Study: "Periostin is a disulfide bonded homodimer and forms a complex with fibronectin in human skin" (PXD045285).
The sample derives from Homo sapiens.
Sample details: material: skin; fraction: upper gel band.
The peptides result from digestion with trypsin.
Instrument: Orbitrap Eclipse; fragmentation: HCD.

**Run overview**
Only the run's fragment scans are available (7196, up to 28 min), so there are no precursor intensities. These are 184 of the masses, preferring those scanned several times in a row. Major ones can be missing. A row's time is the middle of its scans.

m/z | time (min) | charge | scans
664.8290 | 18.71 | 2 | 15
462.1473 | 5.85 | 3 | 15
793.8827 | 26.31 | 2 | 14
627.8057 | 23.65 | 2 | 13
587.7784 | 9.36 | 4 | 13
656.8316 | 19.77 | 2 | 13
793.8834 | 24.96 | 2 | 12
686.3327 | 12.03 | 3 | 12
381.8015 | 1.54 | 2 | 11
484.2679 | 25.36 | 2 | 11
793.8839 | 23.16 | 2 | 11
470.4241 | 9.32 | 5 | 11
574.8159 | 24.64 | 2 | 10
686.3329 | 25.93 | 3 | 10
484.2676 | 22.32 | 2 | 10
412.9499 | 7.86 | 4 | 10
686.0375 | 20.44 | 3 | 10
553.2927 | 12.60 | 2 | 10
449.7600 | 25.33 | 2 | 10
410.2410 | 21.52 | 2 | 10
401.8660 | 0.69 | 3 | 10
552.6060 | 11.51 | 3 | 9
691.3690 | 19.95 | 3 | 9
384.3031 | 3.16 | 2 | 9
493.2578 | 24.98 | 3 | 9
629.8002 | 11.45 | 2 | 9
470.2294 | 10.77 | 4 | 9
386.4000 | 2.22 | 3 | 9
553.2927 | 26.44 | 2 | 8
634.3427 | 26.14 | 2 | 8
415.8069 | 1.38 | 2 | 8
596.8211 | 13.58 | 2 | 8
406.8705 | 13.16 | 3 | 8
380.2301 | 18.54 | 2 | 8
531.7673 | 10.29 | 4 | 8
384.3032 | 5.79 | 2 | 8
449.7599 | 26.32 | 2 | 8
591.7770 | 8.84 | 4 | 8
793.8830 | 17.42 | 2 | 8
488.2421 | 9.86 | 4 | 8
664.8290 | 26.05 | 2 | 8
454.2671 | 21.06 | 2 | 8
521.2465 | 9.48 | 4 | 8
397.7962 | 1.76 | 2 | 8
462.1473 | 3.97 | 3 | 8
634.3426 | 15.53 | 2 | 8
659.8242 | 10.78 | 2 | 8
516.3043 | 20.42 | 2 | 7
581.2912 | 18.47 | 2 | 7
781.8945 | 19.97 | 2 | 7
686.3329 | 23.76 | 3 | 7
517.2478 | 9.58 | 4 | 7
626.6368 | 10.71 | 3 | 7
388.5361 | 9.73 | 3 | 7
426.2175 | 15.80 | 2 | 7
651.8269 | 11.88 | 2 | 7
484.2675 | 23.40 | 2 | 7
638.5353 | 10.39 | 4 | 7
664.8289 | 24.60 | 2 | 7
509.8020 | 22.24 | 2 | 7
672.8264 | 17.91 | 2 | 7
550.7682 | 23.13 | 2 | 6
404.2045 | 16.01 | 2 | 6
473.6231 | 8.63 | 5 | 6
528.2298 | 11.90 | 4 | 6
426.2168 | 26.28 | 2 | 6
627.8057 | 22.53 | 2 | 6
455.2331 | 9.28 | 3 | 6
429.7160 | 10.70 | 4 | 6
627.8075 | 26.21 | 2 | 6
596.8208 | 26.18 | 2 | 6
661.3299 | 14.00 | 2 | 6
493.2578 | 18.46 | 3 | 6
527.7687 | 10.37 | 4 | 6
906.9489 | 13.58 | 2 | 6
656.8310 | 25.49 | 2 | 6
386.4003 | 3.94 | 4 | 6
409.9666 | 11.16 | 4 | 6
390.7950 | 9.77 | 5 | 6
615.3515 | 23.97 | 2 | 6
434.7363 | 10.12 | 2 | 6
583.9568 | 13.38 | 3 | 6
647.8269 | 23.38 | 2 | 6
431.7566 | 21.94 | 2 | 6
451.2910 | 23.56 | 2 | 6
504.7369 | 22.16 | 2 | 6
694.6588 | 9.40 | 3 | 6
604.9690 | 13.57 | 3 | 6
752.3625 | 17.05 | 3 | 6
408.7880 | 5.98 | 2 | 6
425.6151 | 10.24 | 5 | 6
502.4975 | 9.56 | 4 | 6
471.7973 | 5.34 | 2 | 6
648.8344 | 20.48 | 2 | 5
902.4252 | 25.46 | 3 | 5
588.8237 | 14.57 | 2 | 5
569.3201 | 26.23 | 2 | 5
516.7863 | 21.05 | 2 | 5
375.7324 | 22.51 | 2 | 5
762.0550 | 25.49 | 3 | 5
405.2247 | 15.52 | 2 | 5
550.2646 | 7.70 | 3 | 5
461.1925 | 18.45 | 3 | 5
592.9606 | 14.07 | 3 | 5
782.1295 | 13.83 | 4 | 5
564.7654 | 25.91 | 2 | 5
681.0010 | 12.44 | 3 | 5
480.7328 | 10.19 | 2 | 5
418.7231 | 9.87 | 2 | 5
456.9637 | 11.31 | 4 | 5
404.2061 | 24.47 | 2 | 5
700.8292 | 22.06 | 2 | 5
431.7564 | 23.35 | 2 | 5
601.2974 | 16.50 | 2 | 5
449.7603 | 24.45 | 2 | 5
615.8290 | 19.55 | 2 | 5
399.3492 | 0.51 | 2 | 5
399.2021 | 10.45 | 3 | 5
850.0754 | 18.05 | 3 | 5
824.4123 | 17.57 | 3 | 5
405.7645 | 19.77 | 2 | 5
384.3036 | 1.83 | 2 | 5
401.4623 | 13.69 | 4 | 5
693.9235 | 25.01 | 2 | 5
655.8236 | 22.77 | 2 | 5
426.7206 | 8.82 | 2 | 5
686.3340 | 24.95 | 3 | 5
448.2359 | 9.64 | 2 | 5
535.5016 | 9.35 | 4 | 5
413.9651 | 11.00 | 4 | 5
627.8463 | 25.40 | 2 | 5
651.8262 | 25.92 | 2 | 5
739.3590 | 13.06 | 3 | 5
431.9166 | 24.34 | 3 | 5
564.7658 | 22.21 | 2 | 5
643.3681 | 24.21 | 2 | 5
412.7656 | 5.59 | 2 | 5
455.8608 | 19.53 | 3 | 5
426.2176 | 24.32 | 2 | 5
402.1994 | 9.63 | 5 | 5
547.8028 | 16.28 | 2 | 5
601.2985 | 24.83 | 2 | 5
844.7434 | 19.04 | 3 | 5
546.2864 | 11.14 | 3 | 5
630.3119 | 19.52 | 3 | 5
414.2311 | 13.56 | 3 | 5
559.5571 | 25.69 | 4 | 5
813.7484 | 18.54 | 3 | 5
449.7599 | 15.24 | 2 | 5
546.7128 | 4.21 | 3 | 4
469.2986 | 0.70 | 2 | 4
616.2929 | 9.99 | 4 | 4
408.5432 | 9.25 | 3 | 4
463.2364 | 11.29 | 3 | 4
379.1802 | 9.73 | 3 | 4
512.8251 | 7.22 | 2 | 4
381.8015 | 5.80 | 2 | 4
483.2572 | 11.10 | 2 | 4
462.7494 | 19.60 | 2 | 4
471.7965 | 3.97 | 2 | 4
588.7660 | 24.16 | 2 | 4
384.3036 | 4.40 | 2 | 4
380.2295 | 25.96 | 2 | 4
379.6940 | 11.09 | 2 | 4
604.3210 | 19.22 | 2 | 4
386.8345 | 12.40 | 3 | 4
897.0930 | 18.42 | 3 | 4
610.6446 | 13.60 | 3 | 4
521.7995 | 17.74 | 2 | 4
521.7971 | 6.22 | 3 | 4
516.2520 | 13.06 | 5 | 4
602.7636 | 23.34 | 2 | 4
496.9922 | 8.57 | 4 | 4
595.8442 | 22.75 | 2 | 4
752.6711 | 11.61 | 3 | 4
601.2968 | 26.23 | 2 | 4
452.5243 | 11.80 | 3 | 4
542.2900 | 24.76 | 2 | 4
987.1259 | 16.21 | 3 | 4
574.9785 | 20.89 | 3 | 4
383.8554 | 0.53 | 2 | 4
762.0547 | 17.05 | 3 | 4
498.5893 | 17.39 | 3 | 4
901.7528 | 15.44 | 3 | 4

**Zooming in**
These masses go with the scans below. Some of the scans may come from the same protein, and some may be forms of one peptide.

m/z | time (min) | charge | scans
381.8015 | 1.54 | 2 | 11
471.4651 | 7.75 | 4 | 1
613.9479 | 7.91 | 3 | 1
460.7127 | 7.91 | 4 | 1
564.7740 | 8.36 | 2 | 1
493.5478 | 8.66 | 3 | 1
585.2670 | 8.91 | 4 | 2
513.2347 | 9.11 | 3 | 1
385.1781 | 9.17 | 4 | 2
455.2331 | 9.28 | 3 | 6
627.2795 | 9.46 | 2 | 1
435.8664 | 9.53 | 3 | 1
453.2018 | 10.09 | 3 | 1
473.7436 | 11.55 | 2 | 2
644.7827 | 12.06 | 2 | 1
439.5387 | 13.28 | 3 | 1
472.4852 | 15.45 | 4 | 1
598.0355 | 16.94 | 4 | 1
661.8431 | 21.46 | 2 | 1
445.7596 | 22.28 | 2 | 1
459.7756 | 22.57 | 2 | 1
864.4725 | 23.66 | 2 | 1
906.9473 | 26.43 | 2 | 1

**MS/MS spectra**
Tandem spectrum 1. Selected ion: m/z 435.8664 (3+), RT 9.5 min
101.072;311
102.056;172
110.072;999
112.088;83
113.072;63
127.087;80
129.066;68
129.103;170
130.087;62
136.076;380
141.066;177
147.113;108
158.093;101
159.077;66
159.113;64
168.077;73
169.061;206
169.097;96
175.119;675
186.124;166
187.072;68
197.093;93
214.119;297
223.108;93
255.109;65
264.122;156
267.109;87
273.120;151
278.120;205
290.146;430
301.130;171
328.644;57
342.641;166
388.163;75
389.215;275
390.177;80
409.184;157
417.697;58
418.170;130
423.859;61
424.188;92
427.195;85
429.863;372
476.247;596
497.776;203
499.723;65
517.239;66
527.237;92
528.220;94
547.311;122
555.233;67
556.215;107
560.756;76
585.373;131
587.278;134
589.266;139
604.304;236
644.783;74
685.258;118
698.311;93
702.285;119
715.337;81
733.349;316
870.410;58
Possible identities:
  QGSYHEQSVDR [95%]
  QGSHYEQSVDR [5%]
More than one peptide fits the precursor and some of the fragments.
Protein: Filaggrin (FLG, P20930)
Peak assignments (first sequence):
a1: 101.072
E immonium: 102.056
H immonium: 110.072
R-NH3 immonium: 112.088
Y immonium: 136.076
a2: 158.093
b2-H2O: 168.077
b2-NH3: 169.061
y1: 175.119
b3-H2O: 255.109
internal-HE: 267.109
b3: 273.120
b5-H2O 2+: 278.120
y2: 290.146
internal-YH: 301.130
b6-H2O 2+: 342.641
internal-SYH: 388.163
y3: 389.215
b4-H2O: 418.170
y7-NH3 2+: 427.195
precursor-H2O 3+: 429.863
y4: 476.247
b9-H2O 2+: 499.723
y8 2+: 517.239
b5-H2O: 555.233
b5-NH3: 556.215
y9 2+: 560.756
y5-NH3: 587.278
y10 2+: 589.266
y5: 604.304
b6-NH3: 685.258
b6: 702.285
y6-H2O: 715.337
y6: 733.349
y7: 870.410

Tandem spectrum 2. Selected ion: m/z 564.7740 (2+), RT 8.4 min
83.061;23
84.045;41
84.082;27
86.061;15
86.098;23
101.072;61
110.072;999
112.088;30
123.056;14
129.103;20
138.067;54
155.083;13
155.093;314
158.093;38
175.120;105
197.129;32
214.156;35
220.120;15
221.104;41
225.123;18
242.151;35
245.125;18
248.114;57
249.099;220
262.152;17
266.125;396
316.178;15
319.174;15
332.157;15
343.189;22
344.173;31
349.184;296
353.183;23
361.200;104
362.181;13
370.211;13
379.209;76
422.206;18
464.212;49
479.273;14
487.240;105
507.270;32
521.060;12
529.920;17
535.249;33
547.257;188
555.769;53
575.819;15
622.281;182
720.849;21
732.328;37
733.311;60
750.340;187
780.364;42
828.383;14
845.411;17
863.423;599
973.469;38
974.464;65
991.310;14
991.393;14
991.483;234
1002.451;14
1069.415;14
Possible identities:
  HQLQSADSSR [99%]
Protein: Filaggrin (FLG, P20930)
Peak assignments:
Q-NH3 immonium: 84.045
L/I immonium: 86.098
Q immonium: 101.072
H immonium: 110.072
R-NH3 immonium: 112.088
y1-NH3: 158.093
y1: 175.120
internal-QL-CO: 214.156
internal-QL: 242.151
y2-NH3: 245.125
b2-H2O: 248.114
b2-NH3: 249.099
y2: 262.152
b2: 266.125
y3-NH3: 332.157
y3: 349.184
b3-H2O: 361.200
b3-NH3: 362.181
internal-QLQ: 370.211
b3: 379.209
y4: 464.212
a4: 479.273
y9-H2O 2+: 487.240
b4: 507.270
y5: 535.249
precursor-H2O 2+: 555.769
y6: 622.281
y7-H2O: 732.328
y7-NH3: 733.311
y7: 750.340
b7: 780.364
y8-H2O: 845.411
y8: 863.423
y9-H2O: 973.469
y9-NH3: 974.464
y9: 991.483

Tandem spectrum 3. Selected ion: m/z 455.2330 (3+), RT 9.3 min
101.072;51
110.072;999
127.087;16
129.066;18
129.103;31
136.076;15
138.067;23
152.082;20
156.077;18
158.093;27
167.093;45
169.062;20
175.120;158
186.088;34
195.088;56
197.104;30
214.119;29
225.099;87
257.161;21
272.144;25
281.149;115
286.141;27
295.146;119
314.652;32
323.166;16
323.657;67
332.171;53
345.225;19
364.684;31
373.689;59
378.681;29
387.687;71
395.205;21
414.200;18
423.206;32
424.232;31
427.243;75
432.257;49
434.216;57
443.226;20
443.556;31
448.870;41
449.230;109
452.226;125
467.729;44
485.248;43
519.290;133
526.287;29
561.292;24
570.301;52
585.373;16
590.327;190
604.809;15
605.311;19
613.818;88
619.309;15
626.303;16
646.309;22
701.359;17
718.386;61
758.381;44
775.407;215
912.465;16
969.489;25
Possible identities:
  HSGIGHGQASSAVR [99%]
Protein: Filaggrin (FLG, P20930)
Peak assignments:
Q immonium: 101.072
H immonium: 110.072
y1-NH3: 158.093
internal-GH-CO: 167.093
y1: 175.120
internal-GQ: 186.088
internal-GH: 195.088
a2: 197.104
b2: 225.099
y2-NH3: 257.161
b6-H2O 2+: 286.141
b6 2+: 295.146
b7-H2O 2+: 314.652
b7 2+: 323.657
y3: 345.225
b8-H2O 2+: 378.681
b8 2+: 387.687
b4: 395.205
b9-H2O 2+: 414.200
b9 2+: 423.206
a5: 424.232
y4: 432.257
b5-H2O: 434.216
precursor-H2O 3+: 449.230
b5: 452.226
y10 2+: 485.248
y5: 519.290
y12-H2O 2+: 561.292
y12 2+: 570.301
y6: 590.327
y13-H2O 2+: 604.809
y13-H2O 2+ iso1: 605.311
y13 2+: 613.818
b7: 646.309
y7-NH3: 701.359
y7: 718.386
y8-NH3: 758.381
y8: 775.407
y9: 912.465
y10: 969.489

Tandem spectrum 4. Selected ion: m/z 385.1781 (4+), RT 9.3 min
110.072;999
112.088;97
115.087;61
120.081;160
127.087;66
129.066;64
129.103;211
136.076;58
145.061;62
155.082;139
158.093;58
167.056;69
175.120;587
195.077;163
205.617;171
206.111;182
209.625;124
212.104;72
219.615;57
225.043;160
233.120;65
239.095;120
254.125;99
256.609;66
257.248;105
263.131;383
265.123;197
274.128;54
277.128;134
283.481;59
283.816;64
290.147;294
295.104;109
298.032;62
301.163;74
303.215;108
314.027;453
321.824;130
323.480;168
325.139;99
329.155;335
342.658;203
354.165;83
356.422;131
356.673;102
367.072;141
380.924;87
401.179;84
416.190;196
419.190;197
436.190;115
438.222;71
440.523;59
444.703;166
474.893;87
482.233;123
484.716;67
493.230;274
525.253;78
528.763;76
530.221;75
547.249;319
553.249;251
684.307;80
Possible identities:
  DGSRHPGFHQEDR [99%]
Protein: Filaggrin (FLG, P20930)
Peak assignments:
H immonium: 110.072
R-NH3 immonium: 112.088
F immonium: 120.081
internal-PG-CO: 127.087
a2: 145.061
internal-PG: 155.082
y1-NH3: 158.093
y1: 175.120
y4-H2O 2+: 265.123
y4 2+: 274.128
b5 2+: 277.128
y2: 290.147
internal-GSR: 301.163
y8 3+: 329.155
y5 2+: 342.658
b7 2+: 354.165
y12 4+: 356.422
y12 4+ iso1: 356.673
precursor-NH3 4+: 380.924
y3-H2O: 401.179
b4: 416.190
y3: 419.190
y7-NH3 2+: 436.190
internal-GSRH: 438.222
y7 2+: 444.703
y12 3+: 474.893
y8-NH3 2+: 484.716
y8 2+: 493.230
a5: 525.253
y4-NH3: 530.221
y4: 547.249
b5: 553.249
y5: 684.307

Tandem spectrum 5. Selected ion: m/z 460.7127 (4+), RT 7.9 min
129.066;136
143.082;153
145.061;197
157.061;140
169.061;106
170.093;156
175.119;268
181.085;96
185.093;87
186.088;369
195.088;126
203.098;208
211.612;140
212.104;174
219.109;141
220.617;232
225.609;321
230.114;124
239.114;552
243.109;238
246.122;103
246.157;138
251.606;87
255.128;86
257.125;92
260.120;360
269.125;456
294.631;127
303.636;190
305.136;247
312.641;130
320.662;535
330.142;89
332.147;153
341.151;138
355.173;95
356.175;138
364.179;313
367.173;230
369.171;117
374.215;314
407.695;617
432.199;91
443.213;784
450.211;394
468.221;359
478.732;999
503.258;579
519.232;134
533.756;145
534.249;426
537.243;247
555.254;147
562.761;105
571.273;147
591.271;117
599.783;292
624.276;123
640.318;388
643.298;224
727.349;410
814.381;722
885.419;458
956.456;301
Possible identities:
  HTQTSSGGQAASSHEQAR [99%]
Protein: Filaggrin (FLG, P20930)
Peak assignments:
internal-AA: 143.082
internal-SG: 145.061
y1: 175.119
internal-GQ: 186.088
internal-TQ-H2O: 212.104
b4-H2O 2+: 225.609
internal-TQ: 230.114
b2: 239.114
internal-GGQ: 243.109
y2: 246.157
internal-GQA: 257.125
b5-H2O 2+: 269.125
b6-H2O 2+: 312.641
y5 2+: 320.662
internal-SGGQ: 330.142
b7-H2O 2+: 341.151
y6-H2O 2+: 355.173
y6 2+: 364.179
b3: 367.173
y15 4+: 369.171
y3: 374.215
y7 2+: 407.695
y8 2+: 443.213
b4-H2O: 450.211
b4: 468.221
y9 2+: 478.732
y4: 503.258
y10-H2O 2+: 533.756
y10-NH3 2+: 534.249
b5-H2O: 537.243
b5: 555.254
y11-NH3 2+: 562.761
y11 2+: 571.273
y12-NH3 2+: 591.271
y12 2+: 599.783
b6-H2O: 624.276
y5: 640.318
y13 2+: 643.298
y6: 727.349
y7: 814.381
y8: 885.419
y9: 956.456

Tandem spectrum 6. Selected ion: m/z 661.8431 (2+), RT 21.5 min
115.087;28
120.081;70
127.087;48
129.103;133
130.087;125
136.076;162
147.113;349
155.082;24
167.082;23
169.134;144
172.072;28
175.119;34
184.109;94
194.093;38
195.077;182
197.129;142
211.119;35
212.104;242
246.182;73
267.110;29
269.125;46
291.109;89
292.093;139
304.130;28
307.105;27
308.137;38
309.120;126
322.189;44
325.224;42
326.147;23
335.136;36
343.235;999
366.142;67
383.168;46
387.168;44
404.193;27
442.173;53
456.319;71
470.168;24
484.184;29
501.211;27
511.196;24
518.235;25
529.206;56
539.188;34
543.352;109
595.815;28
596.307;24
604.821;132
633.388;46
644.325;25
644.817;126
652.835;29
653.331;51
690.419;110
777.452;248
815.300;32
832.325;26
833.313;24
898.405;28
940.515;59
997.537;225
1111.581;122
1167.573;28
Possible identities:
  NPNGYSFSIPVK [99%]
Protein: Apolipoprotein B-100 (APOB, P04114)
Peak assignments:
F immonium: 120.081
y1-H2O: 129.103
y1-NH3: 130.087
Y immonium: 136.076
y1: 147.113
internal-PV-CO: 169.134
internal-NG: 172.072
a2: 184.109
b2-H2O: 194.093
b2-NH3: 195.077
internal-PV: 197.129
b2: 212.104
y2: 246.182
internal-PNG: 269.125
b3-H2O: 308.137
b3-NH3: 309.120
y3-H2O: 325.224
b3: 326.147
internal-NGY: 335.136
y3: 343.235
b4-NH3: 366.142
b4: 383.168
y4: 456.319
b5-NH3: 529.206
y5: 543.352
y11-H2O 2+: 595.815
y11-NH3 2+: 596.307
y11 2+: 604.821
precursor-H2O 2+: 652.835
precursor-NH3 2+: 653.331
y6: 690.419
y7: 777.452
y8: 940.515
y9: 997.537
y10: 1111.581

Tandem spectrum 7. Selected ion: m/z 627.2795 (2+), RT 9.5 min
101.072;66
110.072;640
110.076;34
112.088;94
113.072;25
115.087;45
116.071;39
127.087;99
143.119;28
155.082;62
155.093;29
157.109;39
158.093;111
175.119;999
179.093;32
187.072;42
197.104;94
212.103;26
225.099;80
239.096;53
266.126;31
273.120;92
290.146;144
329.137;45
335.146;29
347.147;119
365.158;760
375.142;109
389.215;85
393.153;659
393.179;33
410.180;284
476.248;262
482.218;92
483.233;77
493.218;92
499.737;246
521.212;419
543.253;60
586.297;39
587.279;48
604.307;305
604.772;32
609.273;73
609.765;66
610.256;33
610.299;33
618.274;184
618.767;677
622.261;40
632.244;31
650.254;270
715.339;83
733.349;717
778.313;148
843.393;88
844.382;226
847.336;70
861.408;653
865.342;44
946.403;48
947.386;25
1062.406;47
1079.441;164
Possible identities:
  [Gln->pyro-Glu]-QGSHQEQSVDR [99%]
Protein: Filaggrin (FLG, P20930)
Peak assignments:
Q immonium: 101.072
H immonium: 110.072
R-NH3 immonium: 112.088
y1-H2O: 157.109
y1-NH3: 158.093
y1: 175.119
internal-SH-CO: 197.104
internal-SH: 225.099
internal-HQ: 266.126
y2-NH3: 273.120
y2: 290.146
a4: 365.158
b4-H2O: 375.142
y3: 389.215
b4: 393.153
internal-GSHQ: 410.180
y4: 476.248
a5: 493.218
y8 2+: 499.737
b5: 521.212
y9 2+: 543.253
y5-H2O: 586.297
y5-NH3: 587.279
y5: 604.307
precursor-H2O 2+: 618.274
precursor-NH3 2+: 618.767
a6: 622.261
b6-H2O: 632.244
b6: 650.254
y6-H2O: 715.339
y6: 733.349
b7: 778.313
y7-H2O: 843.393
y7-NH3: 844.382
b8-H2O: 847.336
y7: 861.408
b8: 865.342
b9-H2O: 946.403
b9-NH3: 947.386
b10-NH3: 1062.406
b10: 1079.441

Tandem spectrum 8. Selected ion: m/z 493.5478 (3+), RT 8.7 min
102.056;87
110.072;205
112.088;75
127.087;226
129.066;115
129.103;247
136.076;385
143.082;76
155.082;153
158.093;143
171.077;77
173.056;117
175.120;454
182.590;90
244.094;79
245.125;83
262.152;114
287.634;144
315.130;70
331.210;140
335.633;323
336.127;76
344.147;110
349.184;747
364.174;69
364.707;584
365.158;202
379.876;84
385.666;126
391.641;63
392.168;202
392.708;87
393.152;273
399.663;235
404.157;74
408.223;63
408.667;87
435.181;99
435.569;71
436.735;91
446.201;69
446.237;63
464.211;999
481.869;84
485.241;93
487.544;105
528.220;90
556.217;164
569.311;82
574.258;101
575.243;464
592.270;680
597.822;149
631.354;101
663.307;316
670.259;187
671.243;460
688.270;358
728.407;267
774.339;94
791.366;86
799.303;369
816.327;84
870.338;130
Possible identities:
  QGSHYDQAQDSSR [99%]
Protein: Filaggrin (FLG, P20930)
Peak assignments:
H immonium: 110.072
R-NH3 immonium: 112.088
Y immonium: 136.076
a2: 158.093
y1: 175.120
internal-DQ: 244.094
a3: 245.125
y2: 262.152
y5-H2O 2+: 287.634
internal-DQA: 315.130
b6-H2O 2+: 335.633
b6-NH3 2+: 336.127
y3: 349.184
b4-H2O: 392.168
b4-NH3: 393.152
b7-H2O 2+: 399.663
b7 2+: 408.667
b8-H2O 2+: 435.181
y4-H2O: 446.201
y4: 464.211
precursor-H2O 3+: 487.544
b5-NH3: 556.217
y5-H2O: 574.258
y5-NH3: 575.243
y5: 592.270
y6: 663.307
b6-H2O: 670.259
b6-NH3: 671.243
b6: 688.270
y7-NH3: 774.339
y7: 791.366
b7-NH3: 799.303
b7: 816.327
b8-NH3: 870.338

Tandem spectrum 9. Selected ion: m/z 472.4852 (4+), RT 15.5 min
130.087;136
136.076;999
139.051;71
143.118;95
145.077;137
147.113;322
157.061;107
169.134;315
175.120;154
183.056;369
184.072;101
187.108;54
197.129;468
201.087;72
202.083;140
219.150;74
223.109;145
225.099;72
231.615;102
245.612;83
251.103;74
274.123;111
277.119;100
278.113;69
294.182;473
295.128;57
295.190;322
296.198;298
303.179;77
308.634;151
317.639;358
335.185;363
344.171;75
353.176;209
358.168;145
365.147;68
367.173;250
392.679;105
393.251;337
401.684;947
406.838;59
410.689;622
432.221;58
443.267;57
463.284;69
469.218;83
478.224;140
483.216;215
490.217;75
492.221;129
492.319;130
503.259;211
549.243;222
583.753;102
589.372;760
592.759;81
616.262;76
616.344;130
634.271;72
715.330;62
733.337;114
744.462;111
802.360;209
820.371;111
Possible identities:
  HSQHGSVSYNSNPVVFK [99%]
Protein: Filaggrin (FLG, P20930)
Peak assignments:
y1-NH3: 130.087
Y immonium: 136.076
y1: 147.113
internal-NS-H2O: 184.072
internal-SV: 187.108
y3 2+: 197.129
internal-NS: 202.083
internal-SY-CO: 223.109
b2: 225.099
b4 2+: 245.612
internal-SY: 251.103
b5 2+: 274.123
internal-YN: 278.113
y2: 294.182
y5 2+: 295.190
internal-PVV: 296.198
b6-H2O 2+: 308.634
b6 2+: 317.639
b7-H2O 2+: 358.168
internal-SYN: 365.147
b7 2+: 367.173
y3: 393.251
b8-H2O 2+: 401.684
b8 2+: 410.689
internal-PVVF: 443.267
b9-H2O 2+: 483.216
b4: 490.217
b9 2+: 492.221
y4: 492.319
b10 2+: 549.243
b11-H2O 2+: 583.753
y5: 589.372
b11 2+: 592.759
b6-H2O: 616.262
b6: 634.271
b7-H2O: 715.330
b7: 733.337
b8-H2O: 802.360
b8: 820.371

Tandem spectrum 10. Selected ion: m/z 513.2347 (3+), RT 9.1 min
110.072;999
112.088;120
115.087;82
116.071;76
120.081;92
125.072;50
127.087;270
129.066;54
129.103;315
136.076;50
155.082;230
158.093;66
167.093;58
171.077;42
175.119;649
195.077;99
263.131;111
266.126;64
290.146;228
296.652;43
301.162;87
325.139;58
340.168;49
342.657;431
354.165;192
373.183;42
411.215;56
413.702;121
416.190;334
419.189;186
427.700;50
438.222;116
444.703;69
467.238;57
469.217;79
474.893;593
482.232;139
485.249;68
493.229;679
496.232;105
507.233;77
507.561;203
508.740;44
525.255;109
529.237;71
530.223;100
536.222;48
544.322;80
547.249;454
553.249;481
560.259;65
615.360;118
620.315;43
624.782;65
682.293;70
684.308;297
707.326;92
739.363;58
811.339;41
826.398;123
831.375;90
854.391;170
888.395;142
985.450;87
The same neutral mass as scan 4, at another charge and at about the same time. Recurring here: scan 4's y2, y3, y4, y5, y5 2+, y7 2+, y8 2+ and y12 3+.
Possible identities:
  DGSRHPGFHQEDR [99%]
Protein: Filaggrin (FLG, P20930)
Peak assignments:
H immonium: 110.072
R-NH3 immonium: 112.088
F immonium: 120.081
internal-PG-CO: 127.087
internal-PG: 155.082
y1-NH3: 158.093
y1: 175.119
internal-HQ: 266.126
y2: 290.146
internal-GSR: 301.162
y5 2+: 342.657
b7 2+: 354.165
b4: 416.190
y3: 419.189
b8 2+: 427.700
internal-GSRH: 438.222
y7 2+: 444.703
y12 3+: 474.893
y8 2+: 493.229
b9 2+: 496.232
precursor-H2O 3+: 507.233
precursor-NH3 3+: 507.561
a5: 525.255
y4-H2O: 529.237
y4-NH3: 530.223
b5-NH3: 536.222
y4: 547.249
b5: 553.249
b10 2+: 560.259
b11 2+: 624.782
b12 2+: 682.293
y5: 684.308
b7: 707.326
a8: 826.398
y6: 831.375
b8: 854.391
y7: 888.395
y8: 985.450

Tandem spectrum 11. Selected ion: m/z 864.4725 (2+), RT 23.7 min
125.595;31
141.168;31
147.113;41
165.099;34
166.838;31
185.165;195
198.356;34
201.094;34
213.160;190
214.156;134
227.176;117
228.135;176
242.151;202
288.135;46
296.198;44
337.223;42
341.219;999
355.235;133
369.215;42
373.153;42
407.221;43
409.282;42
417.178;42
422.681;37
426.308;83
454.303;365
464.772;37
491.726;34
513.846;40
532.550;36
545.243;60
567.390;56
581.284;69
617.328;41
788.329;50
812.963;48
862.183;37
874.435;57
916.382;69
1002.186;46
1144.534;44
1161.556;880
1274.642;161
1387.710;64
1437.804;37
Possible identities:
  IVQILPW[Trp->Kynurenin]EQNEQVK [85%]
  another sequence or form [15%]
Protein: Apolipoprotein B-100 (APOB, P04114)
Peak assignments:
y1: 147.113
a2: 185.165
b2: 213.160
internal-QI-CO: 214.156
internal-IL: 227.176
internal-VQ: 228.135
internal-QI: 242.151
internal-PW[Trp->Kynurenin]: 288.135
b3: 341.219
internal-QIL: 355.235
internal-PW[Trp->Kynurenin]E: 417.178
a4: 426.308
b4: 454.303
b5: 567.390
y9 2+: 581.284
y5: 617.328
y7: 874.435
y9-NH3: 1144.534
y9: 1161.556
y10: 1274.642
y11: 1387.710

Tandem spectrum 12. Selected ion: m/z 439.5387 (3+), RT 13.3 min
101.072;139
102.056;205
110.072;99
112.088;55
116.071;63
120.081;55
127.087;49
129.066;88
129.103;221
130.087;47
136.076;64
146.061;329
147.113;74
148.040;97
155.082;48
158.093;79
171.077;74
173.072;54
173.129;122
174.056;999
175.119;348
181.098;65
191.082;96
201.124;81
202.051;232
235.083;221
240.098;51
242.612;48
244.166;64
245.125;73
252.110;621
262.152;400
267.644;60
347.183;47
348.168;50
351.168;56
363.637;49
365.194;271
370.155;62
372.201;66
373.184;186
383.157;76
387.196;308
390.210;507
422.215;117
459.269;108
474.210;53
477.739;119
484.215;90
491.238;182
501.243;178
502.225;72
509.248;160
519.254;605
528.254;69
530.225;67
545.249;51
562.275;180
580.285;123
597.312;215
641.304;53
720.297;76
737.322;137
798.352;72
Possible identities:
  NHLGSAW[Dioxidation]EQSR [90%]
Protein: Filaggrin (FLG, P20930)
Peak assignments:
Q immonium: 101.072
E immonium: 102.056
H immonium: 110.072
R-NH3 immonium: 112.088
y1-NH3: 158.093
y1: 175.119
b2-NH3: 235.083
y2-NH3: 245.125
b2: 252.110
y2: 262.152
b3-H2O: 347.183
b3-NH3: 348.168
b3: 365.194
y3-H2O: 372.201
y3-NH3: 373.184
y3: 390.210
b4: 422.215
b5-H2O: 491.238
y4-H2O: 501.243
y4-NH3: 502.225
b5: 509.248
y4: 519.254
b6-H2O: 562.275
b6: 580.285
y5-NH3: 720.297
y5: 737.322
b7: 798.352

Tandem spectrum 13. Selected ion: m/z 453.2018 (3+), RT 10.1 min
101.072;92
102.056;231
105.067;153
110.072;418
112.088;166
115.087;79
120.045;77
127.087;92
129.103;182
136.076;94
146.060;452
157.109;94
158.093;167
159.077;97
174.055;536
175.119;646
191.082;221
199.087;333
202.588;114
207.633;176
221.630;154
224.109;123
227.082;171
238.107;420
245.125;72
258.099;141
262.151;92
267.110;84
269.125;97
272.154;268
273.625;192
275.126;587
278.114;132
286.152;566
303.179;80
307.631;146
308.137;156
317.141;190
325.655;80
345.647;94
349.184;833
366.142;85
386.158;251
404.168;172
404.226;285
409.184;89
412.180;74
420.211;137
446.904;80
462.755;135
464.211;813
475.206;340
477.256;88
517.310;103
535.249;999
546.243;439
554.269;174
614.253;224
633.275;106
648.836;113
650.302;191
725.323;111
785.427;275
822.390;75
Possible identities:
  HHEAASW[Trp->Kynurenin]ADSSR [90%]
Protein: Filaggrin (FLG, P20930)
Peak assignments:
E immonium: 102.056
H immonium: 110.072
R-NH3 immonium: 112.088
y1-H2O: 157.109
y1-NH3: 158.093
internal-AS: 159.077
y1: 175.119
b3 2+: 202.588
b4 2+: 238.107
y2-NH3: 245.125
y2: 262.151
internal-HE: 267.110
b5 2+: 273.625
b2: 275.126
internal-SW[Trp->Kynurenin]: 278.114
b6-H2O 2+: 308.137
b6 2+: 317.141
y3: 349.184
b3-H2O: 386.158
b3: 404.168
internal-HEAA: 409.184
b7 2+: 412.180
y4: 464.211
b4: 475.206
y5: 535.249
b5: 546.243
b6: 633.275
y6: 725.323

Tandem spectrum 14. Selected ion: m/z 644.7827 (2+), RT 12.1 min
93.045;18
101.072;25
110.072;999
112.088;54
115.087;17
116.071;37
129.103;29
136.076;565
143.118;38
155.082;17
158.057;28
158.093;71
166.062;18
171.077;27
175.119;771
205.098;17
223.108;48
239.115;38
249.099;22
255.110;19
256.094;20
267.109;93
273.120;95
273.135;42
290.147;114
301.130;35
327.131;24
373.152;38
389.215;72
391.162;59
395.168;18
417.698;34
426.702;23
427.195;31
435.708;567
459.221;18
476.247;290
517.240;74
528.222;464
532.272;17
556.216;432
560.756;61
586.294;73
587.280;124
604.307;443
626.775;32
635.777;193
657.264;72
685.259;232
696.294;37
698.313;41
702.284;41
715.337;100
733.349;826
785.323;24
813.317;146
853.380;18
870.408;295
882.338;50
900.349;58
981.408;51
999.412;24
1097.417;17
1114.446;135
Relative to scan 1, the neutral mass is about 17.03 Da lighter. Recurring here: that scan's y2, y3, y4, y5, y6, y7, y8 2+ and y9 2+. Moved by the same mass: scan 1's b3 to 256.094, b6 to 685.259.
Possible identities:
  [Gln->pyro-Glu]-QGSYHEQSVDR [99%]
Protein: Filaggrin (FLG, P20930)
Peak assignments:
Q immonium: 101.072
H immonium: 110.072
R-NH3 immonium: 112.088
Y immonium: 136.076
y1-NH3: 158.093
y1: 175.119
internal-HE-CO: 239.115
internal-HE-H2O: 249.099
b3: 256.094
internal-HE: 267.109
y2-NH3: 273.120
internal-YH-CO: 273.135
y2: 290.147
internal-YH: 301.130
y3: 389.215
internal-HEQ: 395.168
y7-H2O 2+: 426.702
y7-NH3 2+: 427.195
y7 2+: 435.708
y4-NH3: 459.221
y4: 476.247
y8 2+: 517.240
a5: 528.222
b5: 556.216
y9 2+: 560.756
y5-H2O: 586.294
y5-NH3: 587.280
y5: 604.307
precursor-H2O 2+: 635.777
a6: 657.264
b6: 685.259
y6-H2O: 715.337
y6: 733.349
a7: 785.323
b7: 813.317
y7-NH3: 853.380
y7: 870.408
b8-H2O: 882.338
b8: 900.349
b9-H2O: 981.408
b9: 999.412
b10-NH3: 1097.417
b10: 1114.446

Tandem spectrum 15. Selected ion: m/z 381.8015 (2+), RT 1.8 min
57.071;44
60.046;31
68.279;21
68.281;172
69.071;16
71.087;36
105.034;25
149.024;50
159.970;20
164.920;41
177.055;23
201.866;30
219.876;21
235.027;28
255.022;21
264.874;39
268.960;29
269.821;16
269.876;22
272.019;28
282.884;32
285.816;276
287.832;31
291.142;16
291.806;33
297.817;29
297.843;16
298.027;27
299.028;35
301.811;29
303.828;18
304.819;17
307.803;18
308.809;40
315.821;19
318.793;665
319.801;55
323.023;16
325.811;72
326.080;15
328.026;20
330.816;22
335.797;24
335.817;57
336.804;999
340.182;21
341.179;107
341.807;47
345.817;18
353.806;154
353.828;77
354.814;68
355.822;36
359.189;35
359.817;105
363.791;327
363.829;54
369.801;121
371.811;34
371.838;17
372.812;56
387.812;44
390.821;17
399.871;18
Possible identities: not identified

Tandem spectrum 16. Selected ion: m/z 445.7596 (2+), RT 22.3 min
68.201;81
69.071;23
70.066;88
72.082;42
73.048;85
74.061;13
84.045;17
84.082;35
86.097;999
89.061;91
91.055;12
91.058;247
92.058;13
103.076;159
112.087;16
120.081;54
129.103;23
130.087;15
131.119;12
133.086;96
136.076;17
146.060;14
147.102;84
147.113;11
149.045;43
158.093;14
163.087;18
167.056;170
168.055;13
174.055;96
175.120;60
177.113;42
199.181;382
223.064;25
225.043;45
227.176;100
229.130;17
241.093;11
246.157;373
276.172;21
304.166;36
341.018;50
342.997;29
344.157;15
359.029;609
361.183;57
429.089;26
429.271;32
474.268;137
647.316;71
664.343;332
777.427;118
Possible identities:
  ILW[Trp->Kynurenin]IDAR [90%]
Protein: Prolow-density lipoprotein receptor-related protein 1 (LRP1, Q07954)
Peak assignments:
L/I immonium: 86.097
R-NH3 immonium: 112.087
y1-NH3: 158.093
y1: 175.120
a2: 199.181
b2: 227.176
y2-NH3: 229.130
y2: 246.157
internal-LW[Trp->Kynurenin]-CO: 276.172
internal-LW[Trp->Kynurenin]: 304.166
y3-NH3: 344.157
y3: 361.183
y4: 474.268
y5-NH3: 647.316
y5: 664.343
y6: 777.427

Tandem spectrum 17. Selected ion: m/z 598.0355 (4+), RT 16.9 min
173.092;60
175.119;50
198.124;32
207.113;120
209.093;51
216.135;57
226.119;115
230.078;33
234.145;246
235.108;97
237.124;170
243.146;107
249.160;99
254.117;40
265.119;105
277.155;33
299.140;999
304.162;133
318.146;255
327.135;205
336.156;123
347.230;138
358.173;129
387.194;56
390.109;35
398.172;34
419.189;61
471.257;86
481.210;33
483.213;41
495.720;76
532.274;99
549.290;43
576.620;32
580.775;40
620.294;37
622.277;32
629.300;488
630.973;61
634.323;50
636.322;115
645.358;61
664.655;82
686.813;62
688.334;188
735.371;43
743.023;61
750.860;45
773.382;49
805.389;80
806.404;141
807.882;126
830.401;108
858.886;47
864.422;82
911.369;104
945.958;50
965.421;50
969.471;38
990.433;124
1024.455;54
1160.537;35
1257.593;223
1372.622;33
Possible identities:
  YYATYINKDPGLC[Carbamidomethyl]GHSSDISK [99%]
Protein: Filaggrin (FLG, P20930)
Peak assignments:
internal-AT: 173.092
internal-YA-CO: 207.113
y2-H2O: 216.135
y2: 234.145
internal-YA: 235.108
internal-TY-CO: 237.124
internal-NK: 243.146
internal-YI-CO: 249.160
internal-TY: 265.119
internal-YI: 277.155
a2: 299.140
internal-YAT-H2O: 318.146
b2: 327.135
internal-YAT: 336.156
y3: 347.230
internal-NKD: 358.173
y7 2+: 387.194
b3: 398.172
internal-INKD: 471.257
b4-H2O: 481.210
y9 2+: 495.720
y5: 549.290
y16 3+: 576.620
y11 2+: 580.775
y12-H2O 2+: 620.294
internal-PGLC[Carbamidomethyl]GH: 622.277
y12 2+: 629.300
y17 3+: 630.973
y6: 636.322
y18 3+: 664.655
y13 2+: 686.813
y19 3+: 688.334
y14 2+: 750.860
y7: 773.382
y15 2+: 807.882
y8: 830.401
y16 2+: 864.422
y17 2+: 945.958
y9: 990.433
y11: 1160.537
y12: 1257.593
y13: 1372.622

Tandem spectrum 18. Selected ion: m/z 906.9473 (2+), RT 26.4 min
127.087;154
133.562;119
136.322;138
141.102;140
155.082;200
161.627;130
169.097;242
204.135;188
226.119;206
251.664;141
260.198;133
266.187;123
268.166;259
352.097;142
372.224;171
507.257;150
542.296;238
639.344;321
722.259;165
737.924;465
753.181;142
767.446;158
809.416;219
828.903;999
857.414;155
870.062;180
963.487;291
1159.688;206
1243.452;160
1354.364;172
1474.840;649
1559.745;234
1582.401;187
Possible identities: unknown

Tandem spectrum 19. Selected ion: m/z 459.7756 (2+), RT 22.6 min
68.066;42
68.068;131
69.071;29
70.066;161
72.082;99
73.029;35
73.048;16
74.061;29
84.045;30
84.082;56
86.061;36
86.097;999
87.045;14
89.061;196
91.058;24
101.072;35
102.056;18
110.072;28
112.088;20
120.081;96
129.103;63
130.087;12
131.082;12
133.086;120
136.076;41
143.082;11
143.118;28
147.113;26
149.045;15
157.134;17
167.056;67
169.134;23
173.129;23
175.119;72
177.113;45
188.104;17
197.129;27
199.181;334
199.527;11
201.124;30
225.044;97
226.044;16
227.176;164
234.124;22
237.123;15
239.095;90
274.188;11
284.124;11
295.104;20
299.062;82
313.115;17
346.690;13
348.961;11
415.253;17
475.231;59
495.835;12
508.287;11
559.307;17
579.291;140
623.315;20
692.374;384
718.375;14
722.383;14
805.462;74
Possible identities:
  ILLSW[Dioxidation]VR [90%]
Protein: Utrophin (UTRN, P46939) (or a close relative)
Peak assignments:
V immonium: 72.082
L/I immonium: 86.097
R-NH3 immonium: 112.088
internal-LS-CO: 173.129
y1: 175.119
a2: 199.181
internal-LS: 201.124
b2: 227.176
y2: 274.188
y5 2+: 346.690
y3-NH3: 475.231
y4: 579.291
y5: 692.374
y6: 805.462

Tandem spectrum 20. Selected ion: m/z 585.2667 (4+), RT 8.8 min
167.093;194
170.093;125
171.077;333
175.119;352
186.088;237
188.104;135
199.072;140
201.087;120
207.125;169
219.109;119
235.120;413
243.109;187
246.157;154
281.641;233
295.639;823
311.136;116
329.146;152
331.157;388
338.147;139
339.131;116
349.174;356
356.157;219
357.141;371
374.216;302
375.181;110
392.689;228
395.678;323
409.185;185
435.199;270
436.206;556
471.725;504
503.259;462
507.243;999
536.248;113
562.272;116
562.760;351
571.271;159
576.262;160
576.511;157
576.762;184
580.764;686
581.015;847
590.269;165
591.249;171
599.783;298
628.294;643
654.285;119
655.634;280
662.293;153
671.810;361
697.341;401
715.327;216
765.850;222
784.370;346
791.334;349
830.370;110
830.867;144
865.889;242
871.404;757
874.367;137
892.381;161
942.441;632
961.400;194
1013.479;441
Possible identities:
  QSGTPHAETSSGGQAASSH[Carbamidomethyl]EQAR [90%]
Protein: Filaggrin (FLG, P20930)
Peak assignments:
y1: 175.119
internal-GQ: 186.088
a2: 188.104
b2-NH3: 199.072
internal-AE: 201.087
internal-PH-CO: 207.125
internal-PH: 235.120
internal-GGQ: 243.109
y2: 246.157
b6-H2O 2+: 295.639
internal-EQA-H2O: 311.136
internal-EQA: 329.146
b7-H2O 2+: 331.157
internal-HAE: 338.147
y5 2+: 349.174
b4-H2O: 356.157
b4-NH3: 357.141
y3: 374.216
y6 2+: 392.689
b8-H2O 2+: 395.678
internal-PHAE: 435.199
y7 2+: 436.206
y8 2+: 471.725
y4: 503.259
y9 2+: 507.243
internal-PHAET: 536.248
y10-H2O 2+: 562.272
y10-NH3 2+: 562.760
y10 2+: 571.271
precursor-H2O 4+: 580.764
precursor-NH3 4+: 581.015
b6-H2O: 590.269
b6-NH3: 591.249
y11 2+: 599.783
y12 2+: 628.294
b14-H2O 2+: 654.285
y19 3+: 655.634
b7-NH3: 662.293
y13 2+: 671.810
y5: 697.341
y14 2+: 715.327
y15 2+: 765.850
y6: 784.370
b8-NH3: 791.334
y16 2+: 830.370
y16 2+ iso1: 830.867
y17 2+: 865.889
y7: 871.404
b9-NH3: 892.381
y8: 942.441
y9: 1013.479

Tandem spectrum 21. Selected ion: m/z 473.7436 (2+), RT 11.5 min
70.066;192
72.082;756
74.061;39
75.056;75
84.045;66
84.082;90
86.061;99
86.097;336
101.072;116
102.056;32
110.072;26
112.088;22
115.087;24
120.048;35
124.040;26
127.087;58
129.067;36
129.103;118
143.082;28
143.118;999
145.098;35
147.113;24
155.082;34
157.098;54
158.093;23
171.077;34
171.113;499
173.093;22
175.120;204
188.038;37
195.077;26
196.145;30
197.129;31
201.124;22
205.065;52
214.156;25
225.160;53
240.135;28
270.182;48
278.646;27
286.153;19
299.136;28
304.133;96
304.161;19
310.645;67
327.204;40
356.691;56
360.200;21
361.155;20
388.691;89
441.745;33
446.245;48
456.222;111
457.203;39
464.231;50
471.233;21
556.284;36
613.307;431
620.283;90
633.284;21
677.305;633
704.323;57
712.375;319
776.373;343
Possible identities:
  GIVGM[Oxidation]P[Oxidation]GQR [90%]
Protein: Collagen alpha-2(V) chain (COL5A2, P05997)
Peak assignments:
P immonium: 70.066
V immonium: 72.082
Q-NH3 immonium: 84.045
L/I immonium: 86.097
Q immonium: 101.072
R-NH3 immonium: 112.088
internal-VG-CO: 129.103
internal-P[Oxidation]G-CO: 143.082
a2: 143.118
internal-VG: 157.098
y1-NH3: 158.093
internal-P[Oxidation]G: 171.077
b2: 171.113
y1: 175.120
internal-GM[Oxidation]: 205.065
b3: 270.182
y5-CH4SO 2+: 278.646
y2-NH3: 286.153
internal-P[Oxidation]GQ: 299.136
internal-VGM[Oxidation]: 304.133
y5 2+: 310.645
b4: 327.204
y7-CH4SO 2+: 356.691
y3: 360.200
y7 2+: 388.691
precursor-CH4SO 2+: 441.745
y5-CH4SO: 556.284
y6-CH4SO: 613.307
y5: 620.283
y6: 677.305
y7-CH4SO: 712.375
y7: 776.373

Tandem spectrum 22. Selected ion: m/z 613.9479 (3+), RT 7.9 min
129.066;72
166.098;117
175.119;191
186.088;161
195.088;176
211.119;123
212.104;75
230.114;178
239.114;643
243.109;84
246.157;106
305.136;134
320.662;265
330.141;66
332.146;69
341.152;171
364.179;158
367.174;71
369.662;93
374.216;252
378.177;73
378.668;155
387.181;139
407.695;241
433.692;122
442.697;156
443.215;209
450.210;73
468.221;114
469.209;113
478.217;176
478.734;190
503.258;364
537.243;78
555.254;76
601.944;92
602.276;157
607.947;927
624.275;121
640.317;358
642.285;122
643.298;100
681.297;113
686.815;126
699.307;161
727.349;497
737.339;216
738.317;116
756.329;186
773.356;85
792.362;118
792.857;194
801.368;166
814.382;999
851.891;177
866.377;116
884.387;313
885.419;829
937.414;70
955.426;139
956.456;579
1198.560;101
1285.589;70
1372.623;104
The same neutral mass as scan 5, in a different charge state and at about the same time. Recurring here: that scan's y6 2+, y7, y7 2+, y8, y8 2+, y9, y9 2+ and y13 2+.
Possible identities:
  HTQTSSGGQAASSHEQAR [99%]
Protein: Filaggrin (FLG, P20930)
Peak assignments:
y1: 175.119
internal-GQ: 186.088
a2: 211.119
internal-TQ-H2O: 212.104
internal-TQ: 230.114
b2: 239.114
internal-GGQ: 243.109
y2: 246.157
y5 2+: 320.662
internal-SGGQ: 330.141
b7-H2O 2+: 341.152
y6 2+: 364.179
b3: 367.174
b8-H2O 2+: 369.662
y3: 374.216
b8 2+: 378.668
y7 2+: 407.695
b9-H2O 2+: 433.692
b9 2+: 442.697
y8 2+: 443.215
b4-H2O: 450.210
b4: 468.221
b10-H2O 2+: 469.209
b10 2+: 478.217
y9 2+: 478.734
y4: 503.258
b5-H2O: 537.243
b5: 555.254
precursor-H2O 3+: 607.947
b6-H2O: 624.275
y5: 640.317
b6: 642.285
y13 2+: 643.298
b7-H2O: 681.297
y14 2+: 686.815
b7: 699.307
y6: 727.349
y15 2+: 737.339
b8-H2O: 738.317
b8: 756.329
y16-H2O 2+: 792.362
y16-NH3 2+: 792.857
y16 2+: 801.368
y7: 814.382
y17 2+: 851.891
b9-H2O: 866.377
b9: 884.387
y8: 885.419
b10-H2O: 937.414
b10: 955.426
y9: 956.456
y12: 1198.560
y13: 1285.589
y14: 1372.623

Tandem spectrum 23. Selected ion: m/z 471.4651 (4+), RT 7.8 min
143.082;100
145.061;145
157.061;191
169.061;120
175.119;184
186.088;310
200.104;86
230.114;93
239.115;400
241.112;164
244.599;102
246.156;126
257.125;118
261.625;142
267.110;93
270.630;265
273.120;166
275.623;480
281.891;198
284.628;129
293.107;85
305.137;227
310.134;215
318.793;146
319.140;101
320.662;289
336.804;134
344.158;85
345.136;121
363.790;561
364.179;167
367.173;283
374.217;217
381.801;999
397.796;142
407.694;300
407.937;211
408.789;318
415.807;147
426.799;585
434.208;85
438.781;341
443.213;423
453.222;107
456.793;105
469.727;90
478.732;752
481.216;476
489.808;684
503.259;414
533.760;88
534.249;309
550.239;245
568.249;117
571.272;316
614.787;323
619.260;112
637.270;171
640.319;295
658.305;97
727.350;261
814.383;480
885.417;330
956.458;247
Possible identities:
  HTQNSSSGQAASSHEQAR [99%]
Protein: Filaggrin (FLG, P20930)
Peak assignments:
internal-AA: 143.082
internal-SG: 145.061
y1: 175.119
internal-GQ: 186.088
internal-QA: 200.104
internal-TQ: 230.114
b2: 239.115
b4 2+: 241.112
y2: 246.156
internal-GQA: 257.125
internal-HE: 267.110
internal-SGQ: 273.120
b5-H2O 2+: 275.623
b5 2+: 284.628
b6-H2O 2+: 319.140
y5 2+: 320.662
internal-TQN: 344.158
y6 2+: 364.179
b3: 367.173
y3: 374.217
y7 2+: 407.694
y8-H2O 2+: 434.208
y8 2+: 443.213
a4: 453.222
y9-H2O 2+: 469.727
y9 2+: 478.732
b4: 481.216
y4: 503.259
y10-H2O 2+: 533.760
y10-NH3 2+: 534.249
b5-H2O: 550.239
b5: 568.249
y11 2+: 571.272
y12 2+: 614.787
b6-H2O: 637.270
y5: 640.319
y13 2+: 658.305
y6: 727.350
y7: 814.383
y8: 885.417
y9: 956.458

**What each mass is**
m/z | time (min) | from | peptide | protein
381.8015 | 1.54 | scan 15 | unlabelled | -
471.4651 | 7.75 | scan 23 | HTQNSSSGQAASSHEQAR | FLG
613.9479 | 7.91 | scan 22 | HTQTSSGGQAASSHEQAR | FLG
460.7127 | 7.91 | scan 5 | HTQTSSGGQAASSHEQAR | FLG
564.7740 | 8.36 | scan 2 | HQLQSADSSR | FLG
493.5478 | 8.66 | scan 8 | QGSHYDQAQDSSR | FLG
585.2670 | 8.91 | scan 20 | QSGTPHAETSSGGQAASSH[Carbamidomethyl]EQAR | FLG
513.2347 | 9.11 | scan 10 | DGSRHPGFHQEDR | FLG
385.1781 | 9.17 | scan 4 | DGSRHPGFHQEDR | FLG
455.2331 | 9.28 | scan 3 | HSGIGHGQASSAVR | FLG
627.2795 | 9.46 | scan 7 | [Gln->pyro-Glu]-QGSHQEQSVDR | FLG
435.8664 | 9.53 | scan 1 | QGSYHEQSVDR | FLG
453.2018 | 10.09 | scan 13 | HHEAASW[Trp->Kynurenin]ADSSR | FLG
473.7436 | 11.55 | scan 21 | GIVGM[Oxidation]P[Oxidation]GQR | COL5A2
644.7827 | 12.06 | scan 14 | [Gln->pyro-Glu]-QGSYHEQSVDR | FLG
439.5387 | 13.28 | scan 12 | NHLGSAW[Dioxidation]EQSR | FLG
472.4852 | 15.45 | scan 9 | HSQHGSVSYNSNPVVFK | FLG
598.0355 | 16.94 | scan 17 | YYATYINKDPGLC[Carbamidomethyl]GHSSDISK | FLG
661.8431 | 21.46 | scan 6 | NPNGYSFSIPVK | APOB
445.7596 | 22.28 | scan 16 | ILW[Trp->Kynurenin]IDAR | LRP1
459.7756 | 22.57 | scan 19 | ILLSW[Dioxidation]VR | UTRN (or a close relative)
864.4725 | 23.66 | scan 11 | IVQILPW[Trp->Kynurenin]EQNEQVK | APOB
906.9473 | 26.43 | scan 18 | unlabelled | -

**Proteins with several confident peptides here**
- Scans 1, 2, 3, 4, 5, 7, 8, 9, 10, 12, 13, 14, 17, 20, 22 and 23: 13 peptides of Filaggrin (FLG, P20930). These scans cover residues 684-701, 712-721, 1004-1026, 1237-1248, 1304-1316, 1501-1511, 1941-1951, 2019-2032, 2115-2127, 2150-2160, 2630-2647, 3993-4009 and 4027-4047 of its 4061 residues.
- Scans 6 and 11: 2 peptides of Apolipoprotein B-100 (APOB, P04114). These scans cover residues 577-590 and 3713-3724 of its 4563 residues.